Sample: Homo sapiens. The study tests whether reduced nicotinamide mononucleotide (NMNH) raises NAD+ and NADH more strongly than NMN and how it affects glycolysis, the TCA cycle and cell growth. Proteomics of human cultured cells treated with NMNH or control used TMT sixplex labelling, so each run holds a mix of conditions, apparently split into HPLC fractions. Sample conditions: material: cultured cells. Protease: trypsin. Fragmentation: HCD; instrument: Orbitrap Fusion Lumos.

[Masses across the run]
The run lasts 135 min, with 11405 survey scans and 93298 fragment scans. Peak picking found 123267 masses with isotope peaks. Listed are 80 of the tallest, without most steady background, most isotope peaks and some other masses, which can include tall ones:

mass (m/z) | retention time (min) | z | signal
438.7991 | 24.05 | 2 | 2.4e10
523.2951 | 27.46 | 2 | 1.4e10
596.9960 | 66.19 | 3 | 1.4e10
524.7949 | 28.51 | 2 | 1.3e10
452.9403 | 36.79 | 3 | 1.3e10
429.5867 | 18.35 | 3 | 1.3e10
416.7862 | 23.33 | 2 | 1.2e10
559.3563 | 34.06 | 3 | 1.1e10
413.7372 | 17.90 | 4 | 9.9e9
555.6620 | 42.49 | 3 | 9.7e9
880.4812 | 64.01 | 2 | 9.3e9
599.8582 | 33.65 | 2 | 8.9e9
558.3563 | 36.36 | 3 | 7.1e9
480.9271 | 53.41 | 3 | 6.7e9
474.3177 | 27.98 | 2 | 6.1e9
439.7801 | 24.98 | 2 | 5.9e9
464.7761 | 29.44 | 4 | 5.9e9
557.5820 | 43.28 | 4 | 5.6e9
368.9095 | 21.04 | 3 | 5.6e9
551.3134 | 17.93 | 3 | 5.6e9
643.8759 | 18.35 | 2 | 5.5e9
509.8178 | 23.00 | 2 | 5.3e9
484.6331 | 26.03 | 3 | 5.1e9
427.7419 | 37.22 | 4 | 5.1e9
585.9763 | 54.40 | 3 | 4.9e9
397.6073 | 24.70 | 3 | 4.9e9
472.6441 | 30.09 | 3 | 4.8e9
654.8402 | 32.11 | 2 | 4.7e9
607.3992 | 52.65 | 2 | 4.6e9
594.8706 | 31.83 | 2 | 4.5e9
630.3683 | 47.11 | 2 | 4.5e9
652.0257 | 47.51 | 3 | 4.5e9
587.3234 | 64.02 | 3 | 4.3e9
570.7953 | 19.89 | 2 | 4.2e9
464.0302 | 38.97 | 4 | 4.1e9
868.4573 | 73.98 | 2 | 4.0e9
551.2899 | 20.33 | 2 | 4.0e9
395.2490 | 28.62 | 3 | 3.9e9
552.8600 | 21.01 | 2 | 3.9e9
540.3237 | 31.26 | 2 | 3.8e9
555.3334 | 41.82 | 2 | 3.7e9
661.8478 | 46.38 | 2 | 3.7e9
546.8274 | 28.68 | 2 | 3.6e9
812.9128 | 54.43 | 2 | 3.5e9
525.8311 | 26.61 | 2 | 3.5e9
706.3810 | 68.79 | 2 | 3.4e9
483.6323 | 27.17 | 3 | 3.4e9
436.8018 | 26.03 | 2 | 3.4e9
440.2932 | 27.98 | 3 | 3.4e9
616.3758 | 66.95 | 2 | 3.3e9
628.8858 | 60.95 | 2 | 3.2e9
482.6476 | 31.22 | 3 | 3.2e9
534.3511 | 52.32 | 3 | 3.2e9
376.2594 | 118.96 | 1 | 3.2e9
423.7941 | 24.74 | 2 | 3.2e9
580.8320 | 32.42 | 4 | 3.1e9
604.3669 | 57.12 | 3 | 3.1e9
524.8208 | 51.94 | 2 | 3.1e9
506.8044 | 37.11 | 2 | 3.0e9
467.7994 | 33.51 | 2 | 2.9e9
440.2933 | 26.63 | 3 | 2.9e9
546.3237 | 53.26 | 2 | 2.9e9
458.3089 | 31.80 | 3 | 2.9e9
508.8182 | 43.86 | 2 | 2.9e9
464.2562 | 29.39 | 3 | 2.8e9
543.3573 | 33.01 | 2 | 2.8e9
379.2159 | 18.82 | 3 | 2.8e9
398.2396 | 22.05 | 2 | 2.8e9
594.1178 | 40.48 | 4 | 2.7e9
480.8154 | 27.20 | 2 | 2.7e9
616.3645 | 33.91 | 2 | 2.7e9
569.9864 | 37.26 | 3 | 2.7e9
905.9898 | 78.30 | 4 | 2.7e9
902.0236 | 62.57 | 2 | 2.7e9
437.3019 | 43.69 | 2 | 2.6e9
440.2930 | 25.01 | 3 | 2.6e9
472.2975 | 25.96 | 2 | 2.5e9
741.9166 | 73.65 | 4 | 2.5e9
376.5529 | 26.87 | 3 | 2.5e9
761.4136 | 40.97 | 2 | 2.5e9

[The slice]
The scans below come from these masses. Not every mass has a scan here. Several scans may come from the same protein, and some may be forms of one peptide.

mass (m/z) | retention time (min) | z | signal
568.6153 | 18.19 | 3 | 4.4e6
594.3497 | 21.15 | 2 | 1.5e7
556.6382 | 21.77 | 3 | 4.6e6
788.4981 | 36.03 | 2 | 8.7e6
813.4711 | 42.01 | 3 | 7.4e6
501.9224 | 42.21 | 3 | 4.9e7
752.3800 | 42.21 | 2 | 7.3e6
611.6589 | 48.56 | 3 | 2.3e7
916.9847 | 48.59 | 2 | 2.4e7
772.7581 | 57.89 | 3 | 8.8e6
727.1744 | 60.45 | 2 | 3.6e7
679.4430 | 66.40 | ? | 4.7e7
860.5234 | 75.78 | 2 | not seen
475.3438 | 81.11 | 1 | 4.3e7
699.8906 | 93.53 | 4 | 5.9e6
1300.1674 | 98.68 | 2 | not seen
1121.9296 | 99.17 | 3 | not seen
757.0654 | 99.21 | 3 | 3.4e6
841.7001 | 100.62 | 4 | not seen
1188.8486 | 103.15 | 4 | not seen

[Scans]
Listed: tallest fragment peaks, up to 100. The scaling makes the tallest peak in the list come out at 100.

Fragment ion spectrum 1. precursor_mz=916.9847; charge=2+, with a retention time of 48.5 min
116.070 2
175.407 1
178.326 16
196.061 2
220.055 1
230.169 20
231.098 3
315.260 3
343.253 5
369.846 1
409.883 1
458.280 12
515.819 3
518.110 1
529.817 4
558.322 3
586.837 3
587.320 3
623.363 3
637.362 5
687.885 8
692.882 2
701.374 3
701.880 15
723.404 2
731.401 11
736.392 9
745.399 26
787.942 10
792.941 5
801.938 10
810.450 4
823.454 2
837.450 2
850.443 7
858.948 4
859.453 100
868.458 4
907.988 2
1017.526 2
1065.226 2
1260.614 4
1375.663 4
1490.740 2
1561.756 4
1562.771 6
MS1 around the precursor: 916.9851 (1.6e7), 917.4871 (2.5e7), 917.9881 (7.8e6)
Assignments: {"116.070": "y1+", "231.098": "y2+", "343.253": "b1+", "458.280": "b2+", "587.320": "b3+", "701.374": "b4+", "558.322": "b6++", "586.837": "b7++", "637.362": "b8++", "701.880": "b9++", "745.399": "b10++", "801.938": "b11++", "859.453": "b12++", "692.882": "b9-H2O++", "736.392": "b10-H2O++", "792.941": "b11-H2O++", "850.443": "b12-H2O++", "315.260": "a1+", "907.988": "parent-H2O++", "230.169": "whole tag"}
Proposed peptide: (+229.16)-LDENK(+229.16)GGTESLDP
Estimated confidence: 99%
From: Chromatin assembly factor 1 subunit B (CHAF1B, Q13112)

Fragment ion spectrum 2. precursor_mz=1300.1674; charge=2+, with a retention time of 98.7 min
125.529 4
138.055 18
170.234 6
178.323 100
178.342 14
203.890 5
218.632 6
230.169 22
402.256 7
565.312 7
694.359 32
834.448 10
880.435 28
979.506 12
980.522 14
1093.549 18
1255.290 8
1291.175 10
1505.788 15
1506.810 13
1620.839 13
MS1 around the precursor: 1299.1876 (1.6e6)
Assignments: {"1505.788": "y15+", "402.256": "b2+", "565.312": "b3+", "694.359": "b4+", "880.435": "b5+", "979.506": "b6+", "1093.549": "b7+", "1291.175": "parent-NH3++", "230.169": "whole tag"}
Proposed peptide: (+229.16)-TAYEWVNPAAYGLVVVTSSEGR as its M+1 isotope
Estimated confidence: 80%
Not ruled out: (+229.16)-TAYEWVN(+0.98)PAAYGLVVVTSSEGR (10%)
The 1 Da shift has two readings: isotope or deamidation.
From: E3 ubiquitin-protein ligase HECTD1 (HECTD1, Q9ULT8)

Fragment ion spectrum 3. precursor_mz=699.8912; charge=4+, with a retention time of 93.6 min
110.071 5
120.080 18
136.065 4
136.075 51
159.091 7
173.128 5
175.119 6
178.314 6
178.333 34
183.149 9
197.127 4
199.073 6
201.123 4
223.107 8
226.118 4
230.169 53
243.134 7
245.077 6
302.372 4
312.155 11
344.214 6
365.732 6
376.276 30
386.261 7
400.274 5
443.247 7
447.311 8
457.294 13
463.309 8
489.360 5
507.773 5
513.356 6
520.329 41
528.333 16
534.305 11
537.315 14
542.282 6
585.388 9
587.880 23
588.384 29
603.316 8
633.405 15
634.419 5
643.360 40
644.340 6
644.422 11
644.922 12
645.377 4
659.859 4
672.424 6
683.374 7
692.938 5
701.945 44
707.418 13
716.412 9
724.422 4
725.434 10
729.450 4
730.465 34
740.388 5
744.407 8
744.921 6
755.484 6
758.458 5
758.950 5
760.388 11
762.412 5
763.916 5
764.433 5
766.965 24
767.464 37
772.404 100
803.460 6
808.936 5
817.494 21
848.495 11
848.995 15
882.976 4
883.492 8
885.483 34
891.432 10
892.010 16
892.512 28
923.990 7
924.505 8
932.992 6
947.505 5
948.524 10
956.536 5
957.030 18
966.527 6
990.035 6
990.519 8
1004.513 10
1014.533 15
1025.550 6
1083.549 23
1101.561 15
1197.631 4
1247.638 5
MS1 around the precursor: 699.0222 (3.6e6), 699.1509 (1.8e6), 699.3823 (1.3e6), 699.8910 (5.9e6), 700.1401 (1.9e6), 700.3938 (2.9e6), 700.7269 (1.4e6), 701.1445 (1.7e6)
Assignments: {"376.276": "y1+", "463.309": "y2+", "520.329": "y3+", "633.405": "y4+", "730.465": "y5+", "365.732": "y5++", "817.494": "y6+", "587.880": "y7++", "644.422": "y8++", "766.965": "y10++", "848.495": "y11++", "892.010": "y12++", "956.536": "y13++", "344.214": "b1+", "457.294": "b2+", "528.333": "b3+", "643.360": "b4+", "772.404": "b5+", "885.483": "b6+", "1014.533": "b7+", "1101.561": "b8+", "990.519": "b13++", "692.938": "y9-NH3++", "758.458": "y10-NH3++", "883.492": "y12-NH3++", "1083.549": "b8-H2O+", "744.407": "a5+", "243.134": "int. EI", "245.077": "int. DE", "585.388": "int. NLK(+229.16)", "672.424": "int. NLK(+229.16)S", "136.075": "immonium Y", "230.169": "whole tag", "588.384": "y7++ M+1", "644.922": "y8++ M+1", "767.464": "y10++ M+1", "848.995": "y11++ M+1", "892.512": "y12++ M+1"}
Proposed peptide: (+229.16)-NLADEIESYMNLK(+229.16)SPLGSK(+229.16)
Estimated confidence: 99%
From: DENN domain-containing protein 4C (DENND4C, Q5VZ89)

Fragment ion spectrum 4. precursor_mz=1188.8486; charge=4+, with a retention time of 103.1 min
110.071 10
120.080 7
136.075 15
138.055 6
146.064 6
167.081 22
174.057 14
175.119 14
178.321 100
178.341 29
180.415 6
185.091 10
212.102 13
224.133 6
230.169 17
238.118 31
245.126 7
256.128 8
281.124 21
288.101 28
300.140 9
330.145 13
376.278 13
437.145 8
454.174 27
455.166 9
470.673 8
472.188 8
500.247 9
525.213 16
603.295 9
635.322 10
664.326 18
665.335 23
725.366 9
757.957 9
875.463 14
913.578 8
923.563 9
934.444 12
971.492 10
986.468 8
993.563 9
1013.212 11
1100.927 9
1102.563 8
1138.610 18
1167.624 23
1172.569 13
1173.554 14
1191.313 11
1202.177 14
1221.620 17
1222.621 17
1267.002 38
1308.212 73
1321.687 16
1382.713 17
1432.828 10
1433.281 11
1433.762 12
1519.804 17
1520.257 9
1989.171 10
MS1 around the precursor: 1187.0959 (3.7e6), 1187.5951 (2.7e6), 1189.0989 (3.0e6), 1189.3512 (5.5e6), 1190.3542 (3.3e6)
Assignments: no assignments
Proposed peptide: unidentified

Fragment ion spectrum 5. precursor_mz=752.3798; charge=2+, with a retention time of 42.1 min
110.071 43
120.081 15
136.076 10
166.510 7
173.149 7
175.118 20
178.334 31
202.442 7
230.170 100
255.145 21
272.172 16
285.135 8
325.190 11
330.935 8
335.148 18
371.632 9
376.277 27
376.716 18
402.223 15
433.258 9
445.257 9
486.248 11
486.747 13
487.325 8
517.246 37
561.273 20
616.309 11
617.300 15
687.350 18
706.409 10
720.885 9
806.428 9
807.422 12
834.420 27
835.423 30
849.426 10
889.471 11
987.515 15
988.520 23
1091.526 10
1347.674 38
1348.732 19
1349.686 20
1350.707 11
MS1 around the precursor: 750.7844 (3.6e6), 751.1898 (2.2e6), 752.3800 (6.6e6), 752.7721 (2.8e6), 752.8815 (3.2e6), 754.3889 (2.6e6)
Assignments: {"175.118": "y1+", "272.172": "y2+", "987.515": "y8+", "402.223": "b2+", "517.246": "b3+", "616.309": "b4+", "687.350": "b5+", "834.420": "b6+", "486.248": "b7++", "255.145": "y2-NH3+", "806.428": "a6+", "110.071": "immonium H", "120.081": "immonium F", "230.170": "whole tag", "486.747": "b7++ M+1"}
Proposed peptide: (+229.16)-GN(+0.98)DVAFHFNPR
Estimated confidence: 95%
From: Galectin-3 (LGALS3, P17931)

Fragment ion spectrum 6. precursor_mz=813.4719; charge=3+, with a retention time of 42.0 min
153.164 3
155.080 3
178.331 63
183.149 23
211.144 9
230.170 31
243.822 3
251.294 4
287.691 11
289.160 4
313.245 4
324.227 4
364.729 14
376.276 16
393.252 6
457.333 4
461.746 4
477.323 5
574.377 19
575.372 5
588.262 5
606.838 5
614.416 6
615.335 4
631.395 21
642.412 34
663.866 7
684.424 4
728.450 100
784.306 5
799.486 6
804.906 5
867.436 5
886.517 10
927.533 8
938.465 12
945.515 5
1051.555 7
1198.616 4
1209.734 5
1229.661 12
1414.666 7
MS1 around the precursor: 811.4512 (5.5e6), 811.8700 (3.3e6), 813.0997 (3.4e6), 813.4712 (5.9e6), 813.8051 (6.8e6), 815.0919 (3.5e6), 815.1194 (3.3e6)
Assignments: {"376.276": "y1+", "477.323": "y2+", "574.377": "y3+", "287.691": "y3++", "631.395": "y4+", "728.450": "y5+", "364.729": "y5++", "799.486": "y6+", "886.517": "y7+", "1209.734": "y10+", "642.412": "b4+", "927.533": "b7+", "1229.661": "b10+", "615.335": "b10++", "663.866": "b11++", "614.416": "a4+", "155.080": "int. PG", "183.149": "int. PI-CO", "211.144": "int. PI", "324.227": "int. PIL", "457.333": "int. VK(+229.16)", "588.262": "int. PSTSSQ", "230.170": "whole tag"}
Proposed peptide: GQVK(+229.16)PSTSSQPILSAPGPTK(+229.16)
Estimated confidence: 99%
From: E3 ubiquitin-protein ligase HECTD1 (HECTD1, Q9ULT8)

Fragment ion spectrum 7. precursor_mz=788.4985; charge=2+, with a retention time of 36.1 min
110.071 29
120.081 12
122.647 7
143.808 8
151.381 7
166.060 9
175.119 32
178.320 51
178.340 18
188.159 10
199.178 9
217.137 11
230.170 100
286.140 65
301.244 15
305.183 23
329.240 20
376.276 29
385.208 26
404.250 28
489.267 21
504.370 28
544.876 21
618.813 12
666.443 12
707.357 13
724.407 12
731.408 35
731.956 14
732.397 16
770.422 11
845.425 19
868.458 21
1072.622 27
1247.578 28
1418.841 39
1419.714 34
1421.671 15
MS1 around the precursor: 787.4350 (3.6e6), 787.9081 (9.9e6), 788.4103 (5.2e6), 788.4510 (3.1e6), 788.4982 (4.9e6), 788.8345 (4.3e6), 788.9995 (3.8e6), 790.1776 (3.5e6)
Assignments: no assignments
Proposed peptide: unassigned

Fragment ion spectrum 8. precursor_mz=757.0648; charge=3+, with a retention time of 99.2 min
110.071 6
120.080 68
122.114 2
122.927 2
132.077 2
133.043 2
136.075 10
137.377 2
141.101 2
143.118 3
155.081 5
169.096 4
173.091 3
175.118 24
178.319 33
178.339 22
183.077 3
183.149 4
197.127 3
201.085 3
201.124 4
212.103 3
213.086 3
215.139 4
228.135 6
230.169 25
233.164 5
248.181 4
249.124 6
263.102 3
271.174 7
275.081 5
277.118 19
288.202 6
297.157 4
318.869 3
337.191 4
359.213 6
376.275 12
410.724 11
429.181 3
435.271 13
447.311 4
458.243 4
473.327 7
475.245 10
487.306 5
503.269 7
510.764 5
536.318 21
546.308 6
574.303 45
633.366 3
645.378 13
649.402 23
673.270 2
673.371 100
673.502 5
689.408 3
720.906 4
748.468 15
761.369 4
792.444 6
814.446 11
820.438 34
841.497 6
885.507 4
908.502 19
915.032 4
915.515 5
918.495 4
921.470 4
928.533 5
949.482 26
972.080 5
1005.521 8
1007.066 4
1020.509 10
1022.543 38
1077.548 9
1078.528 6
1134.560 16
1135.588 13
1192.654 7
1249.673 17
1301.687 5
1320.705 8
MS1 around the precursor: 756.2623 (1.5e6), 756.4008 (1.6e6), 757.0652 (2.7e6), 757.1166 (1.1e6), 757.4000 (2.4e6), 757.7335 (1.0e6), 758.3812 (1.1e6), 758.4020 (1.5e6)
Assignments: {"175.118": "y1+", "288.202": "y2+", "435.271": "y3+", "536.318": "y4+", "649.402": "y5+", "748.468": "y6+", "908.502": "y7+", "1022.543": "y8+", "1192.654": "y10+", "1249.673": "y11+", "1320.705": "y12+", "359.213": "b1+", "503.269": "b3+", "574.303": "b4+", "673.371": "b5+", "820.438": "b6+", "949.482": "b7+", "1020.509": "b8+", "1077.548": "b9+", "1134.560": "b10+", "271.174": "y2-NH3+", "1005.521": "y8-NH3+", "546.308": "a4+", "645.378": "a5+", "792.444": "a6+", "173.091": "int. EA-CO", "183.077": "int. EA-H2O", "197.127": "int. LT-H2O", "201.085": "int. EA", "215.139": "int. LT", "228.135": "int. LN", "249.124": "int. TF", "275.081": "int. NC(+57.02)", "277.118": "int. FE", "120.080": "immonium F", "133.043": "immonium C(cam)", "230.169": "whole tag"}
Proposed peptide: (+229.16)-ESGAVFEAGGLNC(+57.02)VLTFIR
Estimated confidence: 99%
From: E3 ubiquitin-protein ligase HECTD1 (HECTD1, Q9ULT8)

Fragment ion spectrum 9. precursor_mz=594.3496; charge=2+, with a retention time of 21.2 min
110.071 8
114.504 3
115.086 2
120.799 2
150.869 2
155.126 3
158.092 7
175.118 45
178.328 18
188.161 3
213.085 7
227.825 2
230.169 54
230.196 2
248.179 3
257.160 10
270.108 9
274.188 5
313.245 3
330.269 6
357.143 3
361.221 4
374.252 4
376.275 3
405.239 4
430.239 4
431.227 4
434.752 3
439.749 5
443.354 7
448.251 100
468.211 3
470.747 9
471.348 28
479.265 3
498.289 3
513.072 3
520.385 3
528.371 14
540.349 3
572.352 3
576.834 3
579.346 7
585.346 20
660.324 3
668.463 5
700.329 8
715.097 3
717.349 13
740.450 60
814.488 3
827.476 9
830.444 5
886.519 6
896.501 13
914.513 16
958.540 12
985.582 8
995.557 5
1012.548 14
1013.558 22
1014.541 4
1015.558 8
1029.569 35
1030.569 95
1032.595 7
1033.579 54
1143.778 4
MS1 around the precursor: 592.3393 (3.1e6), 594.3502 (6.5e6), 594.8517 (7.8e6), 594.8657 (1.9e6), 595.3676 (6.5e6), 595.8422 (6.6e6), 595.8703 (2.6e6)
Assignments: {"175.118": "y1+", "274.188": "y2+", "361.221": "y3+", "448.251": "y4+", "660.324": "y6+", "717.349": "y7+", "830.444": "y8+", "471.348": "b2+", "528.371": "b3+", "740.450": "b5+", "827.476": "b6+", "914.513": "b7+", "158.092": "y1-NH3+", "257.160": "y2-NH3+", "430.239": "y4-H2O+", "431.227": "y4-NH3+", "700.329": "y7-NH3+", "405.239": "b6-H2O++", "896.501": "b7-H2O+", "995.557": "b8-H2O+", "498.289": "b8-H2O++", "330.269": "a1+", "443.354": "a2+", "886.519": "a7+", "585.346": "parent-H2O++", "213.085": "int. PD", "270.108": "int. GPD", "230.169": "whole tag"}
Proposed peptide: (+229.16)-KLGPDSSVR
Estimated confidence: 75%
Not ruled out: K(+229.16)LGPDSSVR (20%)
Localization is not certain.
From: E3 ubiquitin-protein ligase HECTD1 (HECTD1, Q9ULT8)

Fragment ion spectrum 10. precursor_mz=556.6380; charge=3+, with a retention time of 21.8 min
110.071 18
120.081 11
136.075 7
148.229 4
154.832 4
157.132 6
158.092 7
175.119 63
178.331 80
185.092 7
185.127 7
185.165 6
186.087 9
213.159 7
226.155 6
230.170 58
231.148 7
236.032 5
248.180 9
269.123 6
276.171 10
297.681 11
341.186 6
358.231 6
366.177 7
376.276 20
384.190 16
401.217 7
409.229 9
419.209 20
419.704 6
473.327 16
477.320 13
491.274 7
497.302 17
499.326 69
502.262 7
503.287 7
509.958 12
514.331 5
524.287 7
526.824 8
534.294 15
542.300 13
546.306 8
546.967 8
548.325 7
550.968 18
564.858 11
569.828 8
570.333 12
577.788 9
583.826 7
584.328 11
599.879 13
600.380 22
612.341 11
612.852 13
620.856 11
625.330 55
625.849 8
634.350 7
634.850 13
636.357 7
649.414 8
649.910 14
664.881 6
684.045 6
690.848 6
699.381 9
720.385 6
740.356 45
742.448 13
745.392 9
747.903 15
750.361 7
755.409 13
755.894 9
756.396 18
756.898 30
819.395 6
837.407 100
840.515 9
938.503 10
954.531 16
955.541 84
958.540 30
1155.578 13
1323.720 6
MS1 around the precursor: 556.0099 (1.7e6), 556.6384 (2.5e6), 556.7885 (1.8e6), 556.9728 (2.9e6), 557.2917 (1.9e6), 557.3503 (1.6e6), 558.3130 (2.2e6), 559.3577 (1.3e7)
Assignments: {"175.119": "y1+", "401.217": "y3+", "502.262": "y4+", "745.392": "y7+", "577.788": "y12++", "358.231": "b1+", "514.331": "b2+", "534.294": "b9++", "583.826": "b10++", "634.350": "b11++", "158.092": "y1-NH3+", "384.190": "y3-NH3+", "497.302": "b2-NH3+", "297.681": "b3-NH3++", "625.849": "b11-NH3++", "550.968": "parent-NH3+++", "230.170": "whole tag"}
Proposed peptide: (+229.16)-QRPPSGAGSVTPER
Estimated confidence: 99%
From: Membrane-bound transcription factor site-1 protease (MBTPS1, Q14703)

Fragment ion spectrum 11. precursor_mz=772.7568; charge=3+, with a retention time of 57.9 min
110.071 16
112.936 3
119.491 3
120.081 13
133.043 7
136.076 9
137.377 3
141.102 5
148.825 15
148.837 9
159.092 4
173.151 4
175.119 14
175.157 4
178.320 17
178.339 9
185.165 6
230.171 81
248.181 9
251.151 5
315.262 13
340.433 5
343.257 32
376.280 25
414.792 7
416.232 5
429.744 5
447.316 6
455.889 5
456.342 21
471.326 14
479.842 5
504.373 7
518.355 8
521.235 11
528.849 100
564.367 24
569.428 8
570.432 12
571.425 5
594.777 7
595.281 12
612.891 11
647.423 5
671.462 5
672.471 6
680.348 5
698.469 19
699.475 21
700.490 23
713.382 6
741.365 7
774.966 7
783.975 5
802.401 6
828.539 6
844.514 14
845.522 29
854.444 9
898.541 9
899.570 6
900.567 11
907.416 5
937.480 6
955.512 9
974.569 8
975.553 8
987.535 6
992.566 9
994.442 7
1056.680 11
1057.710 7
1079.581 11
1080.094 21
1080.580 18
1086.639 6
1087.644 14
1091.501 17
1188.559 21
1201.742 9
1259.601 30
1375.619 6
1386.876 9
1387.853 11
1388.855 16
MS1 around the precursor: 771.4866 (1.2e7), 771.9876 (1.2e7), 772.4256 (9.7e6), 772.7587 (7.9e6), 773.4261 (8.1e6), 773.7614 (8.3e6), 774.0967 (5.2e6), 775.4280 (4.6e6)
Assignments: {"175.119": "y1+", "521.235": "y3+", "907.416": "y7+", "994.442": "y8+", "1091.501": "y9+", "1188.559": "y10+", "594.777": "y10++", "1259.601": "y11+", "343.257": "b1+", "414.792": "b3++", "471.326": "b4++", "1056.680": "b5+", "528.849": "b5++", "564.367": "b6++", "612.891": "b7++", "783.975": "b11++", "774.966": "b11-H2O++", "315.262": "a1+", "133.043": "immonium C(cam)", "159.092": "immonium W", "230.171": "whole tag", "595.281": "y10++ M+1"}
Proposed peptide: (+229.16)-LQK(+229.16)IDAPPSASVEWC(+57.02)R as its M+1 isotope
Estimated confidence: 99%
From: DENN domain-containing protein 4C (DENND4C, Q5VZ89)

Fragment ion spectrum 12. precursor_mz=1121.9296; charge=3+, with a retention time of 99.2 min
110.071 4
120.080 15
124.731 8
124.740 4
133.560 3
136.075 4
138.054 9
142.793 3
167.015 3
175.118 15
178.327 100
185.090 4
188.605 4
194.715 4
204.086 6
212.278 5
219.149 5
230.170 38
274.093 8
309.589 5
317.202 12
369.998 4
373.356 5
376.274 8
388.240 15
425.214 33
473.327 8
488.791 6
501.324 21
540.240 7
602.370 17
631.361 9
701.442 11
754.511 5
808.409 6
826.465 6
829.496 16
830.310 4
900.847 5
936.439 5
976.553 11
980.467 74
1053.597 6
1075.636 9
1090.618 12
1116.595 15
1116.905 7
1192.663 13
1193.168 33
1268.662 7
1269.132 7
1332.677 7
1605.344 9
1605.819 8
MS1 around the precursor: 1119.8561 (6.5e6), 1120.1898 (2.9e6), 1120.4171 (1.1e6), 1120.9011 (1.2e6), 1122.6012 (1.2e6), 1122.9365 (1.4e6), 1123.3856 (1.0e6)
Assignments: {"175.118": "y1+", "425.214": "y3+", "540.240": "y4+", "980.467": "y8+", "808.409": "y11++", "317.202": "b1+", "388.240": "b2+", "501.324": "b3+", "602.370": "b4+", "701.442": "b5+", "829.496": "b6+", "1075.636": "b8+", "1192.663": "b17++", "473.327": "a3+", "120.080": "immonium F", "136.075": "immonium Y", "230.170": "whole tag", "1193.168": "b17++ M+1"}
Proposed peptide: (+229.16)-SALTVQFVQGIFVEK(+229.16)YDPTIEDSYR
Estimated confidence: 99%
From: Ras-related protein Rap-1A (RAP1A, P62834) (or a close relative)

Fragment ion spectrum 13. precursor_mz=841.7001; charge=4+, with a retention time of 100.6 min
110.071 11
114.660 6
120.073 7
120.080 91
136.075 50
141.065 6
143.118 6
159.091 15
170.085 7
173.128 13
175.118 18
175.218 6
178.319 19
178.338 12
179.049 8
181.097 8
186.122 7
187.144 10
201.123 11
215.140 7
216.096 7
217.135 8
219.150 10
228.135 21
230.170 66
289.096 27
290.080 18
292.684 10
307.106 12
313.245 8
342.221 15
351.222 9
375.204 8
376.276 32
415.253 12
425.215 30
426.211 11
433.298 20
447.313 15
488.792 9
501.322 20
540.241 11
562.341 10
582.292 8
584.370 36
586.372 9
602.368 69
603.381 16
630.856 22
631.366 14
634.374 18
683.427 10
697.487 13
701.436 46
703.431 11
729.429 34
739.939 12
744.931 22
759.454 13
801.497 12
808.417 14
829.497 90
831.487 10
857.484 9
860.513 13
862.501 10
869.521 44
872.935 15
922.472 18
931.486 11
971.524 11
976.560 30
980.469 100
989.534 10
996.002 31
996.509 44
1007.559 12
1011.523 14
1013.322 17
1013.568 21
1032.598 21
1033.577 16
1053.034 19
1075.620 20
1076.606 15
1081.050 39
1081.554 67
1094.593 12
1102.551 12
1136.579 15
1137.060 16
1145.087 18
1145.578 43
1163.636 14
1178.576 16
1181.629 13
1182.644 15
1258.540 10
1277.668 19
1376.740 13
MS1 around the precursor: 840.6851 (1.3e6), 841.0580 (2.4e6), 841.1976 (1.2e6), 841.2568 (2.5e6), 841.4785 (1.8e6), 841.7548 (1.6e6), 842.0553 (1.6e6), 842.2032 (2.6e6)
The same neutral mass as scan 12, at another charge. Shared peaks include scan 12's b5+, b6+, b8+, y1+, y3+, y4+, y8+ and y11++.
Assignments: {"175.118": "y1+", "425.215": "y3+", "540.241": "y4+", "980.469": "y8+", "1258.540": "y10+", "808.417": "y11++", "872.935": "y12++", "582.292": "y12+++", "922.472": "y13++", "996.002": "y14++", "1081.050": "y16++", "1145.087": "y17++", "501.322": "b3+", "602.368": "b4+", "701.436": "b5+", "829.497": "b6+", "976.560": "b7+", "1075.620": "b8+", "1136.579": "y17-NH3++", "584.370": "b4-H2O+", "683.427": "b5-H2O+", "375.204": "int. VQF", "586.372": "int. VEK(+229.16)", "120.080": "immonium F", "136.075": "immonium Y", "230.170": "whole tag", "996.509": "y14++ M+1", "1081.554": "y16++ M+1"}
Proposed peptide: (+229.16)-SALTVQFVQGIFVEK(+229.16)YDPTIEDSYR
Estimated confidence: 99%
From: Ras-related protein Rap-1A (RAP1A, P62834) (or a close relative)

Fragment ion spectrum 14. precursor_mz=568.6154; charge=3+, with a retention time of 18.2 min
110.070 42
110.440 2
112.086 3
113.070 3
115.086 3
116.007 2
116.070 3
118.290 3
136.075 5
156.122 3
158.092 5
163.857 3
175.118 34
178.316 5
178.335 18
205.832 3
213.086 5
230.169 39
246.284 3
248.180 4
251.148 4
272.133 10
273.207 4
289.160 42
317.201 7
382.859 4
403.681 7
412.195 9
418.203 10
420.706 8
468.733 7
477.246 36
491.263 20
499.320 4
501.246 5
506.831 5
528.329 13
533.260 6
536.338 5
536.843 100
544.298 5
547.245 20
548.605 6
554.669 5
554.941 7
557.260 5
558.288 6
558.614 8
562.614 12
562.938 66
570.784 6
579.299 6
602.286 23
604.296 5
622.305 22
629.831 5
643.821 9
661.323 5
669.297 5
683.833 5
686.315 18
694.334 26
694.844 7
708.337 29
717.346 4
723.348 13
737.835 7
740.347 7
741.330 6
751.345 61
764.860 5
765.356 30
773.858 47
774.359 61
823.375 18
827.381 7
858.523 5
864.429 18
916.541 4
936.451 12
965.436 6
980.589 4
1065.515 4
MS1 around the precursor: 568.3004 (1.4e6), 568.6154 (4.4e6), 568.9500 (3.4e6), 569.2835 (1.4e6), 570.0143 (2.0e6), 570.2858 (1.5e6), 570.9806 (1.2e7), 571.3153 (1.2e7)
Assignments: {"175.118": "y1+", "289.160": "y2+", "418.203": "y3+", "547.245": "y4+", "420.706": "y6++", "477.246": "y7++", "317.201": "b1+", "491.263": "b3+", "622.305": "b4+", "751.345": "b5+", "864.429": "b6+", "501.246": "b7++", "579.299": "b8++", "643.821": "b9++", "708.337": "b10++", "765.356": "b11++", "158.092": "y1-NH3+", "272.133": "y2-NH3+", "686.315": "y5-NH3+", "823.375": "y6-NH3+", "412.195": "y6-NH3++", "936.451": "y7-NH3+", "468.733": "y7-NH3++", "1065.515": "y8-NH3+", "533.260": "y8-NH3++", "604.296": "b4-H2O+", "570.784": "b8-NH3++", "723.348": "a5+", "562.614": "parent-H2O+++", "562.938": "parent-NH3+++", "251.148": "int. LH", "110.070": "immonium H", "112.086": "immonium R-NH3", "230.169": "whole tag"}
Proposed peptide: (+229.16)-SSSMELHREENR
Estimated confidence: 99%
From: DENN domain-containing protein 4C (DENND4C, Q5VZ89)

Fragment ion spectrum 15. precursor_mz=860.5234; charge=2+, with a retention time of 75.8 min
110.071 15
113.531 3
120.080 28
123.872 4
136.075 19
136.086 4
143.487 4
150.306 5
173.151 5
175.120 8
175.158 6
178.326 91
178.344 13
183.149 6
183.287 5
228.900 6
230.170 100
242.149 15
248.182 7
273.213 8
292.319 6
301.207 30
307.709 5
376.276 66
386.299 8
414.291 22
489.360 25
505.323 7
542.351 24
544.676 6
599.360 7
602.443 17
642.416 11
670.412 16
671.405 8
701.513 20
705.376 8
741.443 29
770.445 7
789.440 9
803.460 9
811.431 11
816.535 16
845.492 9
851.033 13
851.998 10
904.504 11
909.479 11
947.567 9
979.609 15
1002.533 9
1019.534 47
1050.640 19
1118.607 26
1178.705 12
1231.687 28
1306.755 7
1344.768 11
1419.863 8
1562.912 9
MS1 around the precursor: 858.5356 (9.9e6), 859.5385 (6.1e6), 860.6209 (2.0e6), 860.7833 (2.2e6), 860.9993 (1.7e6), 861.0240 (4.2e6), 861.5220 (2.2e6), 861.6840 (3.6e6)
Assignments: {"376.276": "y1+", "489.360": "y2+", "602.443": "y3+", "701.513": "y4+", "816.535": "y5+", "979.609": "y6+", "1050.640": "y7+", "1178.705": "y8+", "1306.755": "y9+", "301.207": "b1+", "414.291": "b2+", "542.351": "b3+", "670.412": "b4+", "741.443": "b5+", "904.504": "b6+", "1019.534": "b7+", "1118.607": "b8+", "1231.687": "b9+", "1344.768": "b10+", "273.213": "a1+", "386.299": "a2+", "642.416": "a4+", "242.149": "int. LQ", "136.075": "immonium Y", "230.170": "whole tag"}
Proposed peptide: (+229.16)-ALQQAYDVLIK(+229.16)
Estimated confidence: 99%
From: DENN domain-containing protein 4C (DENND4C, Q5VZ89)

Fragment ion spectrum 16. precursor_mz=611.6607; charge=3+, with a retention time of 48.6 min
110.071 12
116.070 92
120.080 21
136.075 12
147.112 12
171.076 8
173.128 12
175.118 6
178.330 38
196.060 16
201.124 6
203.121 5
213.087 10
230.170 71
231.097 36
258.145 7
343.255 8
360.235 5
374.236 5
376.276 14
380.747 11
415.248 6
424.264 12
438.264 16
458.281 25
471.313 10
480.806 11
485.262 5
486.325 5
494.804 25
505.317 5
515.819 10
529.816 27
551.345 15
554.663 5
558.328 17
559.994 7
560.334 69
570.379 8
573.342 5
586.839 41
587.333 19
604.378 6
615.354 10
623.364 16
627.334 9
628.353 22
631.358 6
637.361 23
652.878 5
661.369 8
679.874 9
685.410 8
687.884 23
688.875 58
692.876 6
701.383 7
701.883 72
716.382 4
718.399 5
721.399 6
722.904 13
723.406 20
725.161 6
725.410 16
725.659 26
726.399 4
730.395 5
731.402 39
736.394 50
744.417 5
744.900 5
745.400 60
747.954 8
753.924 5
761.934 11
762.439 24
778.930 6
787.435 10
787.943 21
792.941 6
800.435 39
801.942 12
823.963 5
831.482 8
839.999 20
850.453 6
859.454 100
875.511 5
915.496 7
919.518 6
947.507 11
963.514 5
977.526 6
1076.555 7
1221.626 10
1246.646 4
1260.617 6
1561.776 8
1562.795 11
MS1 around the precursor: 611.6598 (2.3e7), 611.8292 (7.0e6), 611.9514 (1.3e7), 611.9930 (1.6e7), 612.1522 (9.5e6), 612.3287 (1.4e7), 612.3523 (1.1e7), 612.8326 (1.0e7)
The same neutral mass as scan 1, in a different charge state and at about the same time. Recurring here: that scan's b7++, b8++, b9++, b10++, b11++, b12++, y1+ and y2+.
Assignments: {"116.070": "y1+", "231.097": "y2+", "1246.646": "y10+", "343.255": "b1+", "458.281": "b2+", "529.816": "b5++", "558.328": "b6++", "586.839": "b7++", "637.361": "b8++", "701.883": "b9++", "745.400": "b10++", "801.942": "b11++", "859.454": "b12++", "213.087": "y2-H2O+", "628.353": "b8-H2O++", "692.876": "b9-H2O++", "736.394": "b10-H2O++", "792.941": "b11-H2O++", "850.453": "b12-H2O++", "716.382": "int. DENK(+229.16)", "230.170": "whole tag"}
Proposed peptide: (+229.16)-LDENK(+229.16)GGTESLDP
Estimated confidence: 99%
From: Chromatin assembly factor 1 subunit B (CHAF1B, Q13112)

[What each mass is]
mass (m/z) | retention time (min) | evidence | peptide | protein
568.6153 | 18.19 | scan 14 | (+229.16)-SSSMELHREENR | DENND4C
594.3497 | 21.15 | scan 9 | (+229.16)-KLGPDSSVR (site uncertain) | HECTD1
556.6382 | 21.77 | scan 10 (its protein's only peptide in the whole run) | (+229.16)-QRPPSGAGSVTPER | MBTPS1 (rests on one peptide)
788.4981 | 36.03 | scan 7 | unknown | -
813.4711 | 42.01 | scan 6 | GQVK(+229.16)PSTSSQPILSAPGPTK(+229.16) | HECTD1
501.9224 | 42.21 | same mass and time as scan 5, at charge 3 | (+229.16)-GN(+0.98)DVAFHFNPR | LGALS3
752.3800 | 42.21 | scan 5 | (+229.16)-GN(+0.98)DVAFHFNPR | LGALS3
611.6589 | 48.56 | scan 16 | (+229.16)-LDENK(+229.16)GGTESLDP | CHAF1B
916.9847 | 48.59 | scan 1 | (+229.16)-LDENK(+229.16)GGTESLDP | CHAF1B
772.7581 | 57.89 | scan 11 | (+229.16)-LQK(+229.16)IDAPPSASVEWC(+57.02)R as its M+1 isotope | DENND4C
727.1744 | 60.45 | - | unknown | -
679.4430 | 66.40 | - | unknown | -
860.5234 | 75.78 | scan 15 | (+229.16)-ALQQAYDVLIK(+229.16) | DENND4C
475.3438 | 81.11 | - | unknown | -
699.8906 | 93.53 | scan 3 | (+229.16)-NLADEIESYMNLK(+229.16)SPLGSK(+229.16) | DENND4C
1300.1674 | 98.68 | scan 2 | (+229.16)-TAYEWVNPAAYGLVVVTSSEGR as its M+1 isotope (uncertain) | HECTD1
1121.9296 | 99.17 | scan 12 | (+229.16)-SALTVQFVQGIFVEK(+229.16)YDPTIEDSYR | RAP1A (or a close relative)
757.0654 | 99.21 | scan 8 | (+229.16)-ESGAVFEAGGLNC(+57.02)VLTFIR | HECTD1
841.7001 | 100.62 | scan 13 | (+229.16)-SALTVQFVQGIFVEK(+229.16)YDPTIEDSYR | RAP1A (or a close relative)
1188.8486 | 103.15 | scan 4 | unknown | -

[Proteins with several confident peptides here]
- Scans 2, 6, 8 and 9: 4 peptides of E3 ubiquitin-protein ligase HECTD1 (HECTD1, Q9ULT8). These scans cover residues 134-152, 733-752, 1086-1107 and 1463-1471 of its 2610 residues.
- Scans 3, 11, 14 and 15: 4 peptides of DENN domain-containing protein 4C (DENND4C, Q5VZ89). These scans cover residues 799-809, 1231-1261 and 1886-1901 of its 1909 residues.